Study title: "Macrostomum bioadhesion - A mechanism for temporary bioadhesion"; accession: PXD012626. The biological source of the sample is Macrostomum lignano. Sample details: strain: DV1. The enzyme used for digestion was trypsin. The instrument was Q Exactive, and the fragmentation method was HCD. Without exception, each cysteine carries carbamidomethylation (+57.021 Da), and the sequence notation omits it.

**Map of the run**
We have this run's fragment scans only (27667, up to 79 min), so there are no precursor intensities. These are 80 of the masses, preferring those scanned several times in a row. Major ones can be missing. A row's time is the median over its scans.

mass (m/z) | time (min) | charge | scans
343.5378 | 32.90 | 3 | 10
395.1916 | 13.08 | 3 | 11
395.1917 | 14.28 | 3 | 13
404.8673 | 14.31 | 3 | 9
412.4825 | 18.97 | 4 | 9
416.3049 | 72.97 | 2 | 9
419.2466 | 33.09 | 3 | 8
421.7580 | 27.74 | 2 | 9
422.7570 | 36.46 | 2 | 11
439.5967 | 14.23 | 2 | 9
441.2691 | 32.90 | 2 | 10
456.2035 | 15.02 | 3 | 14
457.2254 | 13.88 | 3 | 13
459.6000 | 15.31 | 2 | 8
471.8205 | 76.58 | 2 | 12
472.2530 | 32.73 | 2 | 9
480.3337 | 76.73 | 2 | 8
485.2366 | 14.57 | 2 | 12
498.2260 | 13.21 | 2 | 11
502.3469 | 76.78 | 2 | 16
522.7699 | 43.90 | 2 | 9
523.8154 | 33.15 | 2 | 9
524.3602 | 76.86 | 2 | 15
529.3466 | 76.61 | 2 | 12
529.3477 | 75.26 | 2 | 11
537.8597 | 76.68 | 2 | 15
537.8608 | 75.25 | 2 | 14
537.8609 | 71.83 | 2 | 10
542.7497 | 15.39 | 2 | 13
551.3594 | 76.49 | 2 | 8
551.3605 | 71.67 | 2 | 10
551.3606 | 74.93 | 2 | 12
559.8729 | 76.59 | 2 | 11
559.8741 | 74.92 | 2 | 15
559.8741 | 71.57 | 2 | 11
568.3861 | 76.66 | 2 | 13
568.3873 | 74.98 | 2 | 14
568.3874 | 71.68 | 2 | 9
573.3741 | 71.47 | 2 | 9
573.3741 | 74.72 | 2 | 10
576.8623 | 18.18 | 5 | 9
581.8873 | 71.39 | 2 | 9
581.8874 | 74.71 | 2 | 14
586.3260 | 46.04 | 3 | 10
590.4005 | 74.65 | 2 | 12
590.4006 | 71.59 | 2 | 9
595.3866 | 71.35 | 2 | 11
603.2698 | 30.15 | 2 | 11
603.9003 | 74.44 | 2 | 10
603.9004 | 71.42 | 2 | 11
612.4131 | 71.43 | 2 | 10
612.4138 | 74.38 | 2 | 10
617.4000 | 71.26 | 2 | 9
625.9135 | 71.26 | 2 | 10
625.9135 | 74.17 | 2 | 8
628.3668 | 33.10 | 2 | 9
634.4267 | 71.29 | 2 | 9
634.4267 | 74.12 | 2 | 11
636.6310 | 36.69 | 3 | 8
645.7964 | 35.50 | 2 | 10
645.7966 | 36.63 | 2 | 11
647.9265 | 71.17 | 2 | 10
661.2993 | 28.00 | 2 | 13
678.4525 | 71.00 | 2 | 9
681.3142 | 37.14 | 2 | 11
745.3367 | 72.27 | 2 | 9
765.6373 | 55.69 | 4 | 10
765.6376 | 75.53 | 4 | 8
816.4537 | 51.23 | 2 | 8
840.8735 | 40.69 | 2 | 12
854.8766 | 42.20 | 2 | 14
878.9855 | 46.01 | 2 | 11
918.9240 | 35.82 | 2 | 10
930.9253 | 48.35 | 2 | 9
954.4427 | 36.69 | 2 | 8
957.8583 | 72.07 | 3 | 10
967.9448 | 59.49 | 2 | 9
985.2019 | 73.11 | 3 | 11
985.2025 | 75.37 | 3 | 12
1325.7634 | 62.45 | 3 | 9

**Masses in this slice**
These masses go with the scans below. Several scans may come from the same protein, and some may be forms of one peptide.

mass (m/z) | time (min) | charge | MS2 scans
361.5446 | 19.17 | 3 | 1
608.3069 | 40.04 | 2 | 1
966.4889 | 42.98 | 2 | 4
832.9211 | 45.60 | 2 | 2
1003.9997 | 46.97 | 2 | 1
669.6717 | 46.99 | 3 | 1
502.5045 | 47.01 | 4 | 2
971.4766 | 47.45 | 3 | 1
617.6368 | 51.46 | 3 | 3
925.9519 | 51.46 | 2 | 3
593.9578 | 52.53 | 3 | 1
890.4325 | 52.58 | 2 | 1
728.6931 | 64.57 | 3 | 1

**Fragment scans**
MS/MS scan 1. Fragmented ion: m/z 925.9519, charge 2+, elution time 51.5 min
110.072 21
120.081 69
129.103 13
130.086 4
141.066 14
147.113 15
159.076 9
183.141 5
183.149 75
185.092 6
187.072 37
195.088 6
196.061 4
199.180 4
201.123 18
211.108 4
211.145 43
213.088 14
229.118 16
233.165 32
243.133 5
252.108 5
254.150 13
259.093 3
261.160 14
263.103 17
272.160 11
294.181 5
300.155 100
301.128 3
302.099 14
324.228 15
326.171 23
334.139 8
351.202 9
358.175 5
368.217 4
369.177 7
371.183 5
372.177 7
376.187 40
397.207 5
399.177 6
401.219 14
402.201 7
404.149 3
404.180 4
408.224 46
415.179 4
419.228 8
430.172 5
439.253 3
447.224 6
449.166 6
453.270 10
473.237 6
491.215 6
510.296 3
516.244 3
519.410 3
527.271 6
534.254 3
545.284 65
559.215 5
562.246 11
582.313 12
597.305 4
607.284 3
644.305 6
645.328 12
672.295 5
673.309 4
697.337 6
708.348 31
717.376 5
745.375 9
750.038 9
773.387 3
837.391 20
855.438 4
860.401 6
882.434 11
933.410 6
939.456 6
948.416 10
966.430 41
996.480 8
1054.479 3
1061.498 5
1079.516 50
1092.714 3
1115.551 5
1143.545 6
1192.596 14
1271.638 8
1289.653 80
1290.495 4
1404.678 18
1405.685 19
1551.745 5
Proposed peptide: ADLFDPIIEEYHGGFK - very high, 99%
Peak annotations: [(147.113, "y1"), (294.181, "y2"), (351.202, "y3"), (408.224, "y4"), (545.284, "y5"), (708.348, "y6"), (837.391, "y7"), (966.430, "y8"), (1079.516, "y9"), (1192.596, "y10"), (1289.653, "y11"), (645.328, "y11++"), (1404.678, "y12"), (1551.745, "y13"), (187.072, "b2"), (300.155, "b3"), (447.224, "b4"), (562.246, "b5"), (129.103, "y1-H2O"), (130.086, "y1-NH3"), (948.416, "y8-H2O"), (1061.498, "y9-H2O"), (1271.638, "y11-H2O"), (159.076, "a2"), (272.160, "a3"), (419.228, "a4"), (534.254, "a5"), (183.149, "internal PI-CO"), (185.092, "internal DP-CO"), (195.088, "internal HG"), (201.123, "internal DL-CO"), (211.145, "internal PI"), (213.088, "internal DP"), (229.118, "internal DL"), (233.165, "internal LF-CO"), (243.133, "internal IE"), (252.108, "internal HGG"), (259.093, "internal EE"), (261.160, "internal LF"), (263.103, "internal FD"), (301.128, "internal YH"), (324.228, "internal PII"), (326.171, "internal DPI"), (372.177, "internal IEE"), (376.187, "internal DLF"), (399.177, "internal HGGF"), (430.172, "internal EYH"), (439.253, "internal DPII"), (453.270, "internal PIIE"), (473.237, "internal LFDP"), (491.215, "internal DLFD"), (559.215, "internal EEYH"), (582.313, "internal PIIEE"), (745.375, "internal PIIEEY"), (110.072, "immonium H"), (120.081, "immonium F"), (1405.685, "y12 isotope")]

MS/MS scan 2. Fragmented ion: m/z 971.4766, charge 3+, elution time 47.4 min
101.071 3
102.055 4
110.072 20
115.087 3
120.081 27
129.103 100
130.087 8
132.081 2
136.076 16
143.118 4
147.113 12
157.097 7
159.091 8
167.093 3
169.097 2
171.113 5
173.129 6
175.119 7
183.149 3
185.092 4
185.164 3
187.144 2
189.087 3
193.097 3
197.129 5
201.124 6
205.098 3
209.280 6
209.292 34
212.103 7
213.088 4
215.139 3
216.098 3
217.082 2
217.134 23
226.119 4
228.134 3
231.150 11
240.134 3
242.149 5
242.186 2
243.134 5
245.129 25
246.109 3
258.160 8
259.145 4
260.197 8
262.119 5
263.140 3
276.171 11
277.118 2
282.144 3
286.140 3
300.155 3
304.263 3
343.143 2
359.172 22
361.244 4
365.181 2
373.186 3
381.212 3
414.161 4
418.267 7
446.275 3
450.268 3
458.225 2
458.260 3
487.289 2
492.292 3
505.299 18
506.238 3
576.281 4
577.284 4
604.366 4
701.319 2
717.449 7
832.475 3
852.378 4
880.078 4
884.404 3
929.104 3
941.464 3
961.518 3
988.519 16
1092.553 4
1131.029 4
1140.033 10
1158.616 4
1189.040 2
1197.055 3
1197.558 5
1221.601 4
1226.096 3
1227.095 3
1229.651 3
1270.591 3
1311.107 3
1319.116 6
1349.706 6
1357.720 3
Proposed peptide: KFPFNPNMTEGHYKEMEDLVSGTLK - high, 90%
Peak annotations: [(147.113, "y1"), (260.197, "y2"), (361.244, "y3"), (418.267, "y4"), (505.299, "y5"), (604.366, "y6"), (717.449, "y7"), (832.475, "y8"), (961.518, "y9"), (1092.553, "y10"), (1221.601, "y11"), (1349.706, "y12"), (1140.033, "y20++"), (1197.055, "y21++"), (1270.591, "y22++"), (1319.116, "y23++"), (276.171, "b2"), (129.103, "y1-H2O"), (130.087, "y1-NH3"), (242.186, "y2-H2O"), (201.124, "y4-NH3++"), (487.289, "y5-H2O"), (1131.029, "y20-H2O++"), (258.160, "b2-H2O"), (259.145, "b2-NH3"), (246.109, "internal SGT"), (343.143, "internal PNM"), (359.172, "internal PFN"), (506.238, "internal FPFN"), (102.055, "immonium E"), (110.072, "immonium H"), (120.081, "immonium F"), (136.076, "immonium Y"), (1197.558, "y21++ isotope")]

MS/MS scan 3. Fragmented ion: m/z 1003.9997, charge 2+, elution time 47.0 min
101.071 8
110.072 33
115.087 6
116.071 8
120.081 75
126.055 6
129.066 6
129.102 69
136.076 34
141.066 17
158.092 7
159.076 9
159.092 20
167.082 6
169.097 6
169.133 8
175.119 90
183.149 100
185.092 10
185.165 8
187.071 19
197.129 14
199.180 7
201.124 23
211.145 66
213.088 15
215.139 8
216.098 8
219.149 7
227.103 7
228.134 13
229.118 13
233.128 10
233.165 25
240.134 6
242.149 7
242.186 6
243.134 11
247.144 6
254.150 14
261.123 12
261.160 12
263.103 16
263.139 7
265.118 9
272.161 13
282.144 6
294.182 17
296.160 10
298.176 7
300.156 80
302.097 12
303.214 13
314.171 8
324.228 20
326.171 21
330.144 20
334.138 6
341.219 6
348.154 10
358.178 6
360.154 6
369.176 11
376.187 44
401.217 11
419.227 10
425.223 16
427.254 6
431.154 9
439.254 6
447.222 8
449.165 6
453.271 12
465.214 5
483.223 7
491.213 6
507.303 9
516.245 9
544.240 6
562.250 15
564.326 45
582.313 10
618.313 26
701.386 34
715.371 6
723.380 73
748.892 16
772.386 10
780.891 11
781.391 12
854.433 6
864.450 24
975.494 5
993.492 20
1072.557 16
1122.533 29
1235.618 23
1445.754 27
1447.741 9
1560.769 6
Against scan 1, the neutral mass is about 156.10 Da heavier. Shared peaks include that scan's b2, b3, b4 and b5. Moved by the same mass: that scan's y1 to 303.214 (y2 here), y3 to 507.303 (y4 here), y4 to 564.326 (y5 here), y5 to 701.386 (y6 here), y6 to 864.450 (y7 here).
Proposed peptide: ADLFDPIIEEYHGGFKR - very high, 99%
Peak annotations: [(175.119, "y1"), (303.214, "y2"), (507.303, "y4"), (564.326, "y5"), (701.386, "y6"), (864.450, "y7"), (993.492, "y8"), (1122.533, "y9"), (1235.618, "y10"), (618.313, "y10++"), (1445.754, "y12"), (723.380, "y12++"), (1560.769, "y13"), (780.891, "y13++"), (854.433, "y14++"), (187.071, "b2"), (300.156, "b3"), (447.222, "b4"), (562.250, "b5"), (772.386, "b7"), (158.092, "y1-NH3"), (282.144, "b3-H2O"), (544.240, "b5-H2O"), (159.076, "a2"), (272.161, "a3"), (419.227, "a4"), (183.149, "internal PI-CO"), (185.092, "internal DP-CO"), (201.124, "internal DL-CO"), (211.145, "internal PI"), (213.088, "internal DP"), (215.139, "internal IE-CO"), (229.118, "internal DL"), (233.165, "internal LF-CO"), (243.134, "internal IE"), (261.160, "internal LF"), (263.103, "internal FD"), (324.228, "internal PII"), (326.171, "internal DPI"), (360.154, "internal FDP"), (376.187, "internal DLF"), (439.254, "internal DPII"), (453.271, "internal PIIE"), (491.213, "internal DLFD"), (582.313, "internal PIIEE"), (110.072, "immonium H"), (120.081, "immonium F"), (136.076, "immonium Y"), (781.391, "y13++ isotope")]

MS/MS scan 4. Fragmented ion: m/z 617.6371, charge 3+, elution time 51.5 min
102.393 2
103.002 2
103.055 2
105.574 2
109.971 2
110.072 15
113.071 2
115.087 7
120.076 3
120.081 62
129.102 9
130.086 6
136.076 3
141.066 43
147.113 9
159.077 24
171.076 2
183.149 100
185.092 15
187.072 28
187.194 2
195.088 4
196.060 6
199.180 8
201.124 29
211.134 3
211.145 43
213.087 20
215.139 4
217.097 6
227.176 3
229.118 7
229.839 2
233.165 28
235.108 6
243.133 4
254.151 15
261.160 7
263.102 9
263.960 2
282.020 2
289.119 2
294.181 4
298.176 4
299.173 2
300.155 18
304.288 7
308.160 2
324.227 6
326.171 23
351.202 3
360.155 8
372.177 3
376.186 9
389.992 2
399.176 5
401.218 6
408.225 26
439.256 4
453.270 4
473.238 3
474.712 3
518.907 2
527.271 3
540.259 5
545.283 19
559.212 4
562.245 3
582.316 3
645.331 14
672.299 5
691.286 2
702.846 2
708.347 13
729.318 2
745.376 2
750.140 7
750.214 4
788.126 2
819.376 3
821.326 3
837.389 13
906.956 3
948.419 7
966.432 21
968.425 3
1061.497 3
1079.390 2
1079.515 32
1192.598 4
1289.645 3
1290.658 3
The same neutral mass as scan 1, in a different charge state and at about the same time. The peaks in common include that scan's y5, y6, y7, y8, y9, y10, y11 and y11++.
Proposed peptide: ADLFDPIIEEYHGGFK - very high, 99%
Peak annotations: [(147.113, "y1"), (294.181, "y2"), (351.202, "y3"), (408.225, "y4"), (545.283, "y5"), (708.347, "y6"), (837.389, "y7"), (966.432, "y8"), (1079.515, "y9"), (540.259, "y9++"), (1192.598, "y10"), (1289.645, "y11"), (645.331, "y11++"), (702.846, "y12++"), (187.072, "b2"), (300.155, "b3"), (129.102, "y1-H2O"), (130.086, "y1-NH3"), (819.376, "y7-H2O"), (948.419, "y8-H2O"), (474.712, "y8-H2O++"), (1061.497, "y9-H2O"), (159.077, "a2"), (324.227, "internal PII"), (326.171, "internal DPI"), (360.155, "internal FDP"), (372.177, "internal IEE"), (376.186, "internal DLF"), (399.176, "internal HGGF"), (439.256, "internal DPII"), (453.270, "internal PIIE"), (473.238, "internal LFDP"), (559.212, "internal EEYH"), (582.316, "internal PIIEE"), (745.376, "internal PIIEEY"), (110.072, "immonium H"), (120.081, "immonium F"), (136.076, "immonium Y"), (1290.658, "y11 isotope")]

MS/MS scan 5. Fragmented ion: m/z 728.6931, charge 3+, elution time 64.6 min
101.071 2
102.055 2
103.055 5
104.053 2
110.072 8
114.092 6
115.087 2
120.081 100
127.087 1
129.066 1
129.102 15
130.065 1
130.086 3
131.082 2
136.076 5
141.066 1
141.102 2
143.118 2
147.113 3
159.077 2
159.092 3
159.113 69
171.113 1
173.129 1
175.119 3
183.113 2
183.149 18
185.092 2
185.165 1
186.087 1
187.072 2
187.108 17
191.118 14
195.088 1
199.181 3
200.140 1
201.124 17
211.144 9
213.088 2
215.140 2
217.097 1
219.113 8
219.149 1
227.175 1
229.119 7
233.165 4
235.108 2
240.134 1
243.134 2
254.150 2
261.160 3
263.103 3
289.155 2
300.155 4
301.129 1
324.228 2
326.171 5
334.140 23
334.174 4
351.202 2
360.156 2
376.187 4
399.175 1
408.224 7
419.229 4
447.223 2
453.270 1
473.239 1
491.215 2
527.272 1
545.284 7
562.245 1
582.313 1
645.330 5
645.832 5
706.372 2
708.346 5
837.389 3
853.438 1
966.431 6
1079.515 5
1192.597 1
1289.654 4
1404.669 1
Against scan 4, this peptide measures about 333.17 Da heavier. Shared peaks include scan 4's y5, y6, y7, y8, y9, y10, y11 and y11++.
Proposed peptide: SVFADLFDPIIEEYHGGFK - very high, 99%
Peak annotations: [(147.113, "y1"), (351.202, "y3"), (408.224, "y4"), (545.284, "y5"), (708.346, "y6"), (837.389, "y7"), (966.431, "y8"), (1079.515, "y9"), (1192.597, "y10"), (1289.654, "y11"), (645.330, "y11++"), (1404.669, "y12"), (187.108, "b2"), (334.174, "b3"), (129.102, "y1-H2O"), (130.086, "y1-NH3"), (159.113, "a2"), (159.077, "internal AD-CO"), (183.149, "internal PI-CO"), (185.092, "internal DP-CO"), (187.072, "internal AD"), (191.118, "internal FA-CO"), (195.088, "internal HG"), (199.181, "internal II-CO"), (201.124, "internal DL-CO"), (211.144, "internal PI"), (213.088, "internal DP"), (215.140, "internal IE-CO"), (219.113, "internal FA"), (227.175, "internal II"), (229.119, "internal DL"), (233.165, "internal LF-CO"), (235.108, "internal FD-CO"), (243.134, "internal IE"), (261.160, "internal LF"), (263.103, "internal FD"), (300.155, "internal ADL"), (301.129, "internal YH"), (324.228, "internal PII"), (326.171, "internal DPI"), (334.140, "internal FAD"), (360.156, "internal FDP"), (376.187, "internal DLF"), (399.175, "internal HGGF"), (447.223, "internal FADL"), (453.270, "internal PIIE"), (473.239, "internal LFDP"), (491.215, "internal DLFD"), (582.313, "internal PIIEE"), (102.055, "immonium E"), (110.072, "immonium H"), (120.081, "immonium F"), (136.076, "immonium Y"), (645.832, "y11++ isotope")]

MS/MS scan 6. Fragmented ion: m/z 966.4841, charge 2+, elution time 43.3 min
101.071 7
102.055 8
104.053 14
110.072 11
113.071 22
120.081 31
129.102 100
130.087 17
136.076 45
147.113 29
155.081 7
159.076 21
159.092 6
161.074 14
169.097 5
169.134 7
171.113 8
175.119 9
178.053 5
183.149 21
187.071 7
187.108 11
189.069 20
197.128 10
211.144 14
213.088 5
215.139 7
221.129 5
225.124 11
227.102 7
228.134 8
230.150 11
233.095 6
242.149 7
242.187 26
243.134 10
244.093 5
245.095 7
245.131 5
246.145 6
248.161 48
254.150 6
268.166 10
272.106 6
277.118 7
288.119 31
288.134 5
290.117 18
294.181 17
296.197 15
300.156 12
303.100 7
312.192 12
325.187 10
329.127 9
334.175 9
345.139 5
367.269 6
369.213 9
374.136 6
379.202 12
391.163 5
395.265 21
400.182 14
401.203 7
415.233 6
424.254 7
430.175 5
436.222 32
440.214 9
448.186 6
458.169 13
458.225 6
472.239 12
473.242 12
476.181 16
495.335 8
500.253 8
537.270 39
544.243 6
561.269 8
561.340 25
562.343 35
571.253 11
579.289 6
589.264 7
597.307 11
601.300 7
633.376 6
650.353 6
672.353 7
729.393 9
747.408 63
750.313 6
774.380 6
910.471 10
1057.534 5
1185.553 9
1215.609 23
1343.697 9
Proposed peptide: GMTGELKGTFYPLTGMTK - very high, 99%
Peak annotations: [(147.113, "y1"), (248.161, "y2"), (379.202, "y3"), (436.222, "y4"), (537.270, "y5"), (650.353, "y6"), (747.408, "y7"), (910.471, "y8"), (1057.534, "y9"), (1215.609, "y11"), (1343.697, "y12"), (672.353, "y12++"), (189.069, "b2"), (290.117, "b3"), (476.181, "b5"), (589.264, "b6"), (774.380, "b8"), (1185.553, "b11"), (129.102, "y1-H2O"), (130.087, "y1-NH3"), (230.150, "y2-H2O"), (729.393, "y7-H2O"), (272.106, "b3-H2O"), (329.127, "b4-H2O"), (458.169, "b5-H2O"), (571.253, "b6-H2O"), (161.074, "a2"), (448.186, "a5"), (561.269, "a6"), (159.076, "internal TG"), (183.149, "internal PL-CO"), (187.071, "internal GE"), (197.128, "internal LT-H2O"), (211.144, "internal PL"), (215.139, "internal LT"), (225.124, "internal EL-H2O"), (233.095, "internal MT"), (242.187, "internal LK"), (243.134, "internal EL"), (288.119, "internal TGE"), (294.181, "internal PLT-H2O"), (300.156, "internal GEL"), (312.192, "internal PLT"), (369.213, "internal PLTG"), (391.163, "internal TGMT"), (401.203, "internal TGEL"), (500.253, "internal PLTGM"), (601.300, "internal PLTGMT"), (102.055, "immonium E"), (104.053, "immonium M"), (120.081, "immonium F"), (136.076, "immonium Y")]

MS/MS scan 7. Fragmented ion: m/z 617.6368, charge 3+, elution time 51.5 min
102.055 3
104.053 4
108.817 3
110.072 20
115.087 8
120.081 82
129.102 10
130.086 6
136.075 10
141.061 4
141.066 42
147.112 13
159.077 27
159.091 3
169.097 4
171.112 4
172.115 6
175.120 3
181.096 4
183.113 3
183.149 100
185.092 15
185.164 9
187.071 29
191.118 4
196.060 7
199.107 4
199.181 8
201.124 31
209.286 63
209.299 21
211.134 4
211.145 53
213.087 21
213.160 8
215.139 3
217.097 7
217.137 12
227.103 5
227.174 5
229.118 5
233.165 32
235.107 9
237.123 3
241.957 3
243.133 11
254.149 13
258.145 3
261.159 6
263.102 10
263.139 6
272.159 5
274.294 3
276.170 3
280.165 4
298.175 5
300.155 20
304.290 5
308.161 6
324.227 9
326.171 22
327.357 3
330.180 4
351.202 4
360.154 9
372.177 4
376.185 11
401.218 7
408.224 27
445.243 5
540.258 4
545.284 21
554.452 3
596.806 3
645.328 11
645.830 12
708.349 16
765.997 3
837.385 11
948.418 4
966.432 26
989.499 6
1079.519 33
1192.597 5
Same neutral mass as scan 1, at another charge and at about the same time. The peaks in common include that scan's y4, y5, y6, y7, y8, y9, y10 and y11++.
Proposed peptide: ADLFDPIIEEYHGGFK - very high, 99%
Peak annotations: [(147.112, "y1"), (351.202, "y3"), (408.224, "y4"), (545.284, "y5"), (708.349, "y6"), (837.385, "y7"), (966.432, "y8"), (1079.519, "y9"), (540.258, "y9++"), (1192.597, "y10"), (596.806, "y10++"), (645.328, "y11++"), (187.071, "b2"), (300.155, "b3"), (129.102, "y1-H2O"), (130.086, "y1-NH3"), (276.170, "y2-H2O"), (948.418, "y8-H2O"), (159.077, "a2"), (272.159, "a3"), (324.227, "internal PII"), (326.171, "internal DPI"), (360.154, "internal FDP"), (372.177, "internal IEE"), (376.185, "internal DLF"), (102.055, "immonium E"), (110.072, "immonium H"), (120.081, "immonium F"), (136.075, "immonium Y"), (645.830, "y11++ isotope")]

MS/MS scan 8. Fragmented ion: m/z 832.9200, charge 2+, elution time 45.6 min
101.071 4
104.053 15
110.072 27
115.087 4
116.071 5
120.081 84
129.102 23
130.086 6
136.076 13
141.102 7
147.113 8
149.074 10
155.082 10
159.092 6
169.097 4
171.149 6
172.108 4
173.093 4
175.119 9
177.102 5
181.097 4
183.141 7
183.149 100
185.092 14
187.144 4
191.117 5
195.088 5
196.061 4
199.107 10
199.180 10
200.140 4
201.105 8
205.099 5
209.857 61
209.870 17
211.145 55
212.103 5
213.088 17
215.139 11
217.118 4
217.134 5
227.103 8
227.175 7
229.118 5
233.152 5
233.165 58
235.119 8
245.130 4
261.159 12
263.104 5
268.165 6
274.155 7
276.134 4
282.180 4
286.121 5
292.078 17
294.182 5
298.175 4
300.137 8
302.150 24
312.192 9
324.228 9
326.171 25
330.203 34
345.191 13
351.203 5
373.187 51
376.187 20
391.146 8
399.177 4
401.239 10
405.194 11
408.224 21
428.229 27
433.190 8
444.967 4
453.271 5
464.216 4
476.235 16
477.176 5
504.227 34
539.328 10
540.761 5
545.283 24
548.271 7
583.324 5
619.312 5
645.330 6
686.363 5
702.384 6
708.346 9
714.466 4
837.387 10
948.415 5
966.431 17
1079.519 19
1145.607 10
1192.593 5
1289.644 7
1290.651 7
Against scan 7, the neutral mass is about 186.06 Da lighter. Recurring here: scan 7's y4, y5, y6, y7, y8, y9, y10 and y11++.
Proposed peptide: LFDPIIEEYHGGFK - very high, 99%
Peak annotations: [(147.113, "y1"), (294.182, "y2"), (351.203, "y3"), (408.224, "y4"), (545.283, "y5"), (708.346, "y6"), (837.387, "y7"), (966.431, "y8"), (1079.519, "y9"), (1192.593, "y10"), (1289.644, "y11"), (645.330, "y11++"), (261.159, "b2"), (376.187, "b3"), (129.102, "y1-H2O"), (130.086, "y1-NH3"), (948.415, "y8-H2O"), (233.165, "a2"), (324.228, "internal PII"), (326.171, "internal DPI"), (399.177, "internal HGGF"), (453.271, "internal PIIE"), (110.072, "immonium H"), (120.081, "immonium F"), (136.076, "immonium Y"), (1290.651, "y11 isotope")]

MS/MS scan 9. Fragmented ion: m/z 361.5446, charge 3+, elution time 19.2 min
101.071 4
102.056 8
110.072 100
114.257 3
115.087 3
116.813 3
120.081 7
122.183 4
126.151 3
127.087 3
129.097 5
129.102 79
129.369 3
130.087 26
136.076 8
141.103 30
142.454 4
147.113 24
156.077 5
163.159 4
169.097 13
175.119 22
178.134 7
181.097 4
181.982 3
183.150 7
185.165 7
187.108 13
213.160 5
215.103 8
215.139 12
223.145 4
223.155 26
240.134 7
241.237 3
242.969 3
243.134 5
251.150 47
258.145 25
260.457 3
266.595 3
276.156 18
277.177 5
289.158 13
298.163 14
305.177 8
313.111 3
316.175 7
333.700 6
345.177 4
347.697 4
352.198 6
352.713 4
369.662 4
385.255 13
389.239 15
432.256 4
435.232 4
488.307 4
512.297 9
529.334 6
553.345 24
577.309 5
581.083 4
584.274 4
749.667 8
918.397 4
Proposed peptide: HLTKDVLEK - high, 95%
Peak annotations: [(147.113, "y1"), (276.156, "y2"), (389.239, "y3"), (488.307, "y4"), (251.150, "b2"), (352.198, "b3"), (298.163, "b5++"), (347.697, "b6++"), (129.102, "y1-H2O"), (130.087, "y1-NH3"), (258.145, "y2-H2O"), (577.309, "b5-H2O"), (289.158, "b5-H2O++"), (223.155, "a2"), (185.165, "internal VL-CO"), (187.108, "internal DV-CO"), (213.160, "internal VL"), (215.103, "internal DV"), (215.139, "internal LT"), (243.134, "internal LE"), (345.177, "internal TKD"), (102.056, "immonium E"), (110.072, "immonium H")]

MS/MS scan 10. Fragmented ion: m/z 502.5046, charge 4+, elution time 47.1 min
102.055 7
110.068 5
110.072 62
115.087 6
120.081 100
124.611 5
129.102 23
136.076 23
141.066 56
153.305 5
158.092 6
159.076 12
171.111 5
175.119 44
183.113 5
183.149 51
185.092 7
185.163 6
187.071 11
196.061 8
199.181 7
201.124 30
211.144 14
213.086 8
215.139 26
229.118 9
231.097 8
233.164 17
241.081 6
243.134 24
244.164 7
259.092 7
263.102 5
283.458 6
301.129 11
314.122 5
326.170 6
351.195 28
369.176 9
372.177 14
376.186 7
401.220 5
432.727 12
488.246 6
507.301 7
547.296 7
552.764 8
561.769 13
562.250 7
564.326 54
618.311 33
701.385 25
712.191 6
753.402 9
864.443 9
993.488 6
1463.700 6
Same neutral mass as scan 3, in a different charge state and at about the same time. Shared peaks include that scan's b5, y1, y4, y5, y6, y7, y8 and y10++.
Proposed peptide: ADLFDPIIEEYHGGFKR - very high, 99%
Peak annotations: [(175.119, "y1"), (507.301, "y4"), (564.326, "y5"), (701.385, "y6"), (351.195, "y6++"), (864.443, "y7"), (432.727, "y7++"), (993.488, "y8"), (561.769, "y9++"), (618.311, "y10++"), (187.071, "b2"), (562.250, "b5"), (158.092, "y1-NH3"), (547.296, "y5-NH3"), (488.246, "y8-H2O++"), (552.764, "y9-H2O++"), (159.076, "a2"), (183.149, "internal PI-CO"), (185.092, "internal DP-CO"), (201.124, "internal DL-CO"), (211.144, "internal PI"), (213.086, "internal DP"), (215.139, "internal IE-CO"), (229.118, "internal DL"), (231.097, "internal EE-CO"), (241.081, "internal EE-H2O"), (243.134, "internal IE"), (259.092, "internal EE"), (263.102, "internal FD"), (301.129, "internal YH"), (326.170, "internal DPI"), (372.177, "internal IEE"), (376.186, "internal DLF"), (102.055, "immonium E"), (110.072, "immonium H"), (120.081, "immonium F"), (136.076, "immonium Y")]

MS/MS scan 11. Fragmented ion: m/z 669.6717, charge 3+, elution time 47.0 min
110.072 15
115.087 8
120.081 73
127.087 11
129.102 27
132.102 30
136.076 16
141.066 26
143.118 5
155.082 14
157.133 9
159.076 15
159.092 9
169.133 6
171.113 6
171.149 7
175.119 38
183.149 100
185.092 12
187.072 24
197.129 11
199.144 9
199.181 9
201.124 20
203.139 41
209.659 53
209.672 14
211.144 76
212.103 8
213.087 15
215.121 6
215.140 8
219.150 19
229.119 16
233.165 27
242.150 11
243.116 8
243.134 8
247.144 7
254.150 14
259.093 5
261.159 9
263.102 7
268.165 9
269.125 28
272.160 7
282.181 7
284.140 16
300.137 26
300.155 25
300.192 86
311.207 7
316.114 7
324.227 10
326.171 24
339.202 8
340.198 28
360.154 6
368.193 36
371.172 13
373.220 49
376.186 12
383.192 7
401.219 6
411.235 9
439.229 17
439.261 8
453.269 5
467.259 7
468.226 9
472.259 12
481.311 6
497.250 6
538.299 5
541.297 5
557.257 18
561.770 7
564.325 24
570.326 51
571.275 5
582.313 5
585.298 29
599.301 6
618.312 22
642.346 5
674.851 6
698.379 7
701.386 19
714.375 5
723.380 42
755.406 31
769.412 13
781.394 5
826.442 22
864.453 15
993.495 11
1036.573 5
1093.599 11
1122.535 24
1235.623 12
Same neutral mass as scan 10, at another charge and at about the same time. Shared peaks include scan 10's b2, y1, y5, y6, y7, y8, y9++ and y10++.
Proposed peptide: ADLFDPIIEEYHGGFKR - very high, 99%
Peak annotations: [(175.119, "y1"), (564.325, "y5"), (701.386, "y6"), (864.453, "y7"), (993.495, "y8"), (497.250, "y8++"), (1122.535, "y9"), (561.770, "y9++"), (1235.623, "y10"), (618.312, "y10++"), (674.851, "y11++"), (723.380, "y12++"), (187.072, "b2"), (300.155, "b3"), (714.375, "y12-H2O++"), (159.076, "a2"), (272.160, "a3"), (324.227, "internal PII"), (326.171, "internal DPI"), (360.154, "internal FDP"), (376.186, "internal DLF"), (453.269, "internal PIIE"), (582.313, "internal PIIEE"), (110.072, "immonium H"), (120.081, "immonium F"), (136.076, "immonium Y")]

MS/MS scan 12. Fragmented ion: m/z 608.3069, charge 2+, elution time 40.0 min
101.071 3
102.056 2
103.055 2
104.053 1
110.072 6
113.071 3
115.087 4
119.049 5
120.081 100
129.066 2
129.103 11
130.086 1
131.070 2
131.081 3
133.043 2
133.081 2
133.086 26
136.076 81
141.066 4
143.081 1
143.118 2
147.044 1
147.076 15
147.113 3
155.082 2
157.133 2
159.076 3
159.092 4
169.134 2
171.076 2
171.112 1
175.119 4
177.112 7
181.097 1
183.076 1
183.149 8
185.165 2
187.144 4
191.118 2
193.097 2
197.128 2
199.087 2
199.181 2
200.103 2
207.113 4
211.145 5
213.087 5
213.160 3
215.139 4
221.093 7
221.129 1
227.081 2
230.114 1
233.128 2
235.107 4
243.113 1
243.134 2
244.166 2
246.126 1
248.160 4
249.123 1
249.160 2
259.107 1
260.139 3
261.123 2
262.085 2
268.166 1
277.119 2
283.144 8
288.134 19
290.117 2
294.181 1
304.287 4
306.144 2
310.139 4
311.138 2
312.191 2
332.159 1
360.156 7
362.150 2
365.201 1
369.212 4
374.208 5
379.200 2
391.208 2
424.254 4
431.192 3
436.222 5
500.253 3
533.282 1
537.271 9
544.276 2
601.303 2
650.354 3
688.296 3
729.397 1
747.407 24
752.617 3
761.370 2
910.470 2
Against scan 6, this peptide measures about 716.35 Da lighter. Shared peaks include scan 6's y1, y2, y3, y4, y5, y6, y7 and y8.
Proposed peptide: GTFYPLTGMTK - very high, 99%
Peak annotations: [(147.113, "y1"), (248.160, "y2"), (379.200, "y3"), (436.222, "y4"), (537.271, "y5"), (650.354, "y6"), (747.407, "y7"), (374.208, "y7++"), (910.470, "y8"), (159.076, "b2"), (306.144, "b3"), (129.103, "y1-H2O"), (130.086, "y1-NH3"), (729.397, "y7-H2O"), (365.201, "y7-H2O++"), (141.066, "b2-H2O"), (288.134, "b3-H2O"), (131.081, "a2"), (183.149, "internal PL-CO"), (187.144, "internal LT-CO"), (197.128, "internal LT-H2O"), (211.145, "internal PL"), (215.139, "internal LT"), (221.129, "internal TF-CO"), (233.128, "internal YP-CO"), (249.123, "internal TF"), (261.123, "internal YP"), (283.144, "internal FY-CO"), (290.117, "internal TGM"), (294.181, "internal PLT-H2O"), (311.138, "internal FY"), (312.191, "internal PLT"), (369.212, "internal PLTG"), (500.253, "internal PLTGM"), (601.303, "internal PLTGMT"), (104.053, "immonium M"), (120.081, "immonium F"), (136.076, "immonium Y")]

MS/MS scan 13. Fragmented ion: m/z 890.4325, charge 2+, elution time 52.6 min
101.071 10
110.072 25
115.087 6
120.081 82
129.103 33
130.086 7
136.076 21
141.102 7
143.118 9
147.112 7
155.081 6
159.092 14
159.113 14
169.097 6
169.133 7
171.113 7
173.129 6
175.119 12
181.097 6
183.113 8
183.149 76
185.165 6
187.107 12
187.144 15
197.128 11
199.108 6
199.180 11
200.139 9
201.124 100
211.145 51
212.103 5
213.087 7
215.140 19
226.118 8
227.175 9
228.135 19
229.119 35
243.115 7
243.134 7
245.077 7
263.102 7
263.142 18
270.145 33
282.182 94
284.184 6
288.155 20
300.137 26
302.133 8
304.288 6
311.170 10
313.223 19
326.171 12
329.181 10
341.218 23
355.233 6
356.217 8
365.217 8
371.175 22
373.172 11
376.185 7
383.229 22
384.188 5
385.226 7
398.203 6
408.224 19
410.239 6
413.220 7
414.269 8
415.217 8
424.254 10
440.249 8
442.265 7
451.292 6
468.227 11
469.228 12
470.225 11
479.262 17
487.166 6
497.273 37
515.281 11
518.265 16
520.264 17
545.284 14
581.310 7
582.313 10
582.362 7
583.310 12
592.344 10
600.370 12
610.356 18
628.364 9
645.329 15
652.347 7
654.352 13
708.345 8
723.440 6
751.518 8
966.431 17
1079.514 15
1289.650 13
Compared with scan 7, the neutral mass is about 71.04 Da lighter. The peaks in common include that scan's y1, y4, y5, y6, y8, y9 and y11++. Shifted by that mass: that scan's b3 to 229.119 (b2 here).
Proposed peptide: DLFDPIIEEYHGGFK - very high, 98%
Peak annotations: [(147.112, "y1"), (408.224, "y4"), (545.284, "y5"), (708.345, "y6"), (966.431, "y8"), (1079.514, "y9"), (1289.650, "y11"), (645.329, "y11++"), (229.119, "b2"), (376.185, "b3"), (129.103, "y1-H2O"), (130.086, "y1-NH3"), (201.124, "a2"), (326.171, "internal DPI"), (356.217, "internal IIE"), (582.313, "internal PIIEE"), (110.072, "immonium H"), (120.081, "immonium F"), (136.076, "immonium Y")]

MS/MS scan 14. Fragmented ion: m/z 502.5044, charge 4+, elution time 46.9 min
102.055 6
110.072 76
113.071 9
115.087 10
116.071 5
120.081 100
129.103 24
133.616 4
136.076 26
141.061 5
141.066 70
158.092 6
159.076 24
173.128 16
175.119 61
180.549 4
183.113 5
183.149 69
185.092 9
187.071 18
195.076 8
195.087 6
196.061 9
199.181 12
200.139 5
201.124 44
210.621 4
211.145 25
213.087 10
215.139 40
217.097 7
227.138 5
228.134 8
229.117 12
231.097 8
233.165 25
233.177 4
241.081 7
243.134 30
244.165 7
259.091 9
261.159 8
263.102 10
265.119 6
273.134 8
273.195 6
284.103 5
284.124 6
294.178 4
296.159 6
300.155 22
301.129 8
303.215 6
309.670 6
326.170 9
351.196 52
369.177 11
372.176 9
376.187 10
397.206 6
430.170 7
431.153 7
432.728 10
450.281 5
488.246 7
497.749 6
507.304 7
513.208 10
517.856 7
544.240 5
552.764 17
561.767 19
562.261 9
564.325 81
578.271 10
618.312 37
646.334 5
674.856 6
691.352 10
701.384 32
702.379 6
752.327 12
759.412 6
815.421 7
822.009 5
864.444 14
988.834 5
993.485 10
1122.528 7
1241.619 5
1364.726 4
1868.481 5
The same precursor as scan 10 and at about the same time. Shared peaks include that scan's y5, y6, y6++, y7, y7++, y8, y9++ and y10++.
Proposed peptide: ADLFDPIIEEYHGGFKR - very high, 99%
Peak annotations: [(175.119, "y1"), (303.215, "y2"), (450.281, "y3"), (507.304, "y4"), (564.325, "y5"), (701.384, "y6"), (351.196, "y6++"), (864.444, "y7"), (432.728, "y7++"), (993.485, "y8"), (1122.528, "y9"), (561.767, "y9++"), (618.312, "y10++"), (674.856, "y11++"), (187.071, "b2"), (300.155, "b3"), (158.092, "y1-NH3"), (488.246, "y8-H2O++"), (552.764, "y9-H2O++"), (544.240, "b5-H2O"), (159.076, "a2"), (183.149, "internal PI-CO"), (185.092, "internal DP-CO"), (195.087, "internal HG"), (201.124, "internal DL-CO"), (211.145, "internal PI"), (213.087, "internal DP"), (215.139, "internal IE-CO"), (229.117, "internal DL"), (231.097, "internal EE-CO"), (233.165, "internal LF-CO"), (241.081, "internal EE-H2O"), (243.134, "internal IE"), (259.091, "internal EE"), (261.159, "internal LF"), (263.102, "internal FD"), (273.134, "internal YH-CO"), (301.129, "internal YH"), (326.170, "internal DPI"), (372.176, "internal IEE"), (376.187, "internal DLF"), (430.170, "internal EYH"), (102.055, "immonium E"), (110.072, "immonium H"), (120.081, "immonium F"), (136.076, "immonium Y")]

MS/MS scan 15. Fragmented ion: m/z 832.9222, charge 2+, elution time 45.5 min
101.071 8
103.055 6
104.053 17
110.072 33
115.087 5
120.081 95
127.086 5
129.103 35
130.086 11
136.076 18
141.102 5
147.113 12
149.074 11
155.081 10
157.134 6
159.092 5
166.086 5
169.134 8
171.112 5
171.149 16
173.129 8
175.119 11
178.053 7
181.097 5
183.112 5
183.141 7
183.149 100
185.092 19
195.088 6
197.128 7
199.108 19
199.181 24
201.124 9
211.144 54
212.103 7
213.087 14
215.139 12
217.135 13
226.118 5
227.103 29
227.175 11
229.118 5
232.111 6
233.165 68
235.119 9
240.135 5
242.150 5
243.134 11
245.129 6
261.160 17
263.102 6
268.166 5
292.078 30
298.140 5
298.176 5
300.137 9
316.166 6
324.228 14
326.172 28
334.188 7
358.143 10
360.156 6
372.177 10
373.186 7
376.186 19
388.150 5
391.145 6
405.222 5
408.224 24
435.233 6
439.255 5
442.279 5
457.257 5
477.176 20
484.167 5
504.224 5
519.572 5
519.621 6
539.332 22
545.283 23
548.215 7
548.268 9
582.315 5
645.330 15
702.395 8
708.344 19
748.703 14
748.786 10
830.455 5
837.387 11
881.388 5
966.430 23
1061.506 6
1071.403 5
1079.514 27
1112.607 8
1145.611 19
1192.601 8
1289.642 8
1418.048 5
Same precursor as scan 8 and at about the same time. Shared peaks include scan 8's y5, y6, y7, y8, y9, y10, y11 and y11++.
Proposed peptide: LFDPIIEEYHGGFK - very high, 99%
Peak annotations: [(147.113, "y1"), (408.224, "y4"), (545.283, "y5"), (708.344, "y6"), (837.387, "y7"), (966.430, "y8"), (1079.514, "y9"), (1192.601, "y10"), (1289.642, "y11"), (645.330, "y11++"), (261.160, "b2"), (376.186, "b3"), (129.103, "y1-H2O"), (130.086, "y1-NH3"), (1061.506, "y9-H2O"), (233.165, "a2"), (324.228, "internal PII"), (326.172, "internal DPI"), (360.156, "internal FDP"), (372.177, "internal IEE"), (439.255, "internal DPII"), (582.315, "internal PIIEE"), (110.072, "immonium H"), (120.081, "immonium F"), (136.076, "immonium Y")]

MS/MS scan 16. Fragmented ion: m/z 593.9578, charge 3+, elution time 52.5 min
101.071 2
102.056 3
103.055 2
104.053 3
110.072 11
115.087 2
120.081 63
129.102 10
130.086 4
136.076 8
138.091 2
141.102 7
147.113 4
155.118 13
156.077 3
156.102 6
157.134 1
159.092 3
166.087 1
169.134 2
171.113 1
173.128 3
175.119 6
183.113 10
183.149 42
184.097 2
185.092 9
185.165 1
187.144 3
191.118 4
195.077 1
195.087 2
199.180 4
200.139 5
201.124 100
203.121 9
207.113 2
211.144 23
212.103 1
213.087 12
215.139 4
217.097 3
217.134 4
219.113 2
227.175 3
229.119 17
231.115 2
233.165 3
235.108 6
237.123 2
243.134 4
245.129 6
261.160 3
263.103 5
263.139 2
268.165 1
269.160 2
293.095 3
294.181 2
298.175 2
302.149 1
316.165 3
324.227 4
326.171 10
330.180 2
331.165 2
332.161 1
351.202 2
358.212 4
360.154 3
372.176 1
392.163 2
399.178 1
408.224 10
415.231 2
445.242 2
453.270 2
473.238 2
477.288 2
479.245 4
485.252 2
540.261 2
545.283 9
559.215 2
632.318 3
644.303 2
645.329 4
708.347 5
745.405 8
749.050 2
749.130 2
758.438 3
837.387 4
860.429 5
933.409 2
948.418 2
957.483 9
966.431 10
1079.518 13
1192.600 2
The same neutral mass as scan 13, at another charge and at about the same time. The peaks in common include scan 13's b2, y1, y4, y5, y6, y8, y9 and y11++.
Proposed peptide: DLFDPIIEEYHGGFK - very high, 99%
Peak annotations: [(147.113, "y1"), (294.181, "y2"), (351.202, "y3"), (408.224, "y4"), (545.283, "y5"), (708.347, "y6"), (837.387, "y7"), (966.431, "y8"), (1079.518, "y9"), (540.261, "y9++"), (1192.600, "y10"), (645.329, "y11++"), (229.119, "b2"), (129.102, "y1-H2O"), (130.086, "y1-NH3"), (948.418, "y8-H2O"), (201.124, "a2"), (183.149, "internal PI-CO"), (185.092, "internal DP-CO"), (195.087, "internal HG"), (199.180, "internal II-CO"), (211.144, "internal PI"), (213.087, "internal DP"), (215.139, "internal IE-CO"), (227.175, "internal II"), (233.165, "internal LF-CO"), (235.108, "internal FD-CO"), (243.134, "internal IE"), (261.160, "internal LF"), (263.103, "internal FD"), (324.227, "internal PII"), (326.171, "internal DPI"), (360.154, "internal FDP"), (372.176, "internal IEE"), (399.178, "internal HGGF"), (453.270, "internal PIIE"), (473.238, "internal LFDP"), (559.215, "internal EEYH"), (102.056, "immonium E"), (110.072, "immonium H"), (120.081, "immonium F"), (136.076, "immonium Y")]

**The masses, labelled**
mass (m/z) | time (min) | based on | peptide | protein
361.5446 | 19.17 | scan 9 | HLTKDVLEK | Reverse transcriptase domain-containing protein (A0A1I8I7C3)
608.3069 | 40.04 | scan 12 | GTFYPLTGMTK | Reverse transcriptase domain-containing protein (A0A1I8I7C3)
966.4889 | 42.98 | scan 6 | GMTGELKGTFYPLTGMTK | Reverse transcriptase domain-containing protein (A0A1I8I7C3)
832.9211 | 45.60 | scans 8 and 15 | LFDPIIEEYHGGFK | Reverse transcriptase domain-containing protein (A0A1I8I7C3)
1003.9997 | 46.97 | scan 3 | ADLFDPIIEEYHGGFKR | Reverse transcriptase domain-containing protein (A0A1I8I7C3)
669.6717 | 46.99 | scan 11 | ADLFDPIIEEYHGGFKR | Reverse transcriptase domain-containing protein (A0A1I8I7C3)
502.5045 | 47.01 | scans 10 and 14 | ADLFDPIIEEYHGGFKR | Reverse transcriptase domain-containing protein (A0A1I8I7C3)
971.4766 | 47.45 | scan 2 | KFPFNPNMTEGHYKEMEDLVSGTLK | Reverse transcriptase domain-containing protein (A0A1I8I7C3)
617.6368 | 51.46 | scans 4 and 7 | ADLFDPIIEEYHGGFK | Reverse transcriptase domain-containing protein (A0A1I8I7C3)
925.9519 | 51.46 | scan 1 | ADLFDPIIEEYHGGFK | Reverse transcriptase domain-containing protein (A0A1I8I7C3)
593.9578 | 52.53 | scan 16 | DLFDPIIEEYHGGFK | Reverse transcriptase domain-containing protein (A0A1I8I7C3)
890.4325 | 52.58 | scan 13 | DLFDPIIEEYHGGFK | Reverse transcriptase domain-containing protein (A0A1I8I7C3)
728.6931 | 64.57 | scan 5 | SVFADLFDPIIEEYHGGFK | Reverse transcriptase domain-containing protein (A0A1I8I7C3)

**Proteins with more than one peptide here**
- Scans 1, 2, 3, 4, 5, 6, 7, 8, 9, 10, 11, 12, 13, 14, 15 and 16: 9 peptides of Reverse transcriptase domain-containing protein (A0A1I8I7C3). These scans cover residues 658-666, 704-723 and 761-803 of its 2047 residues.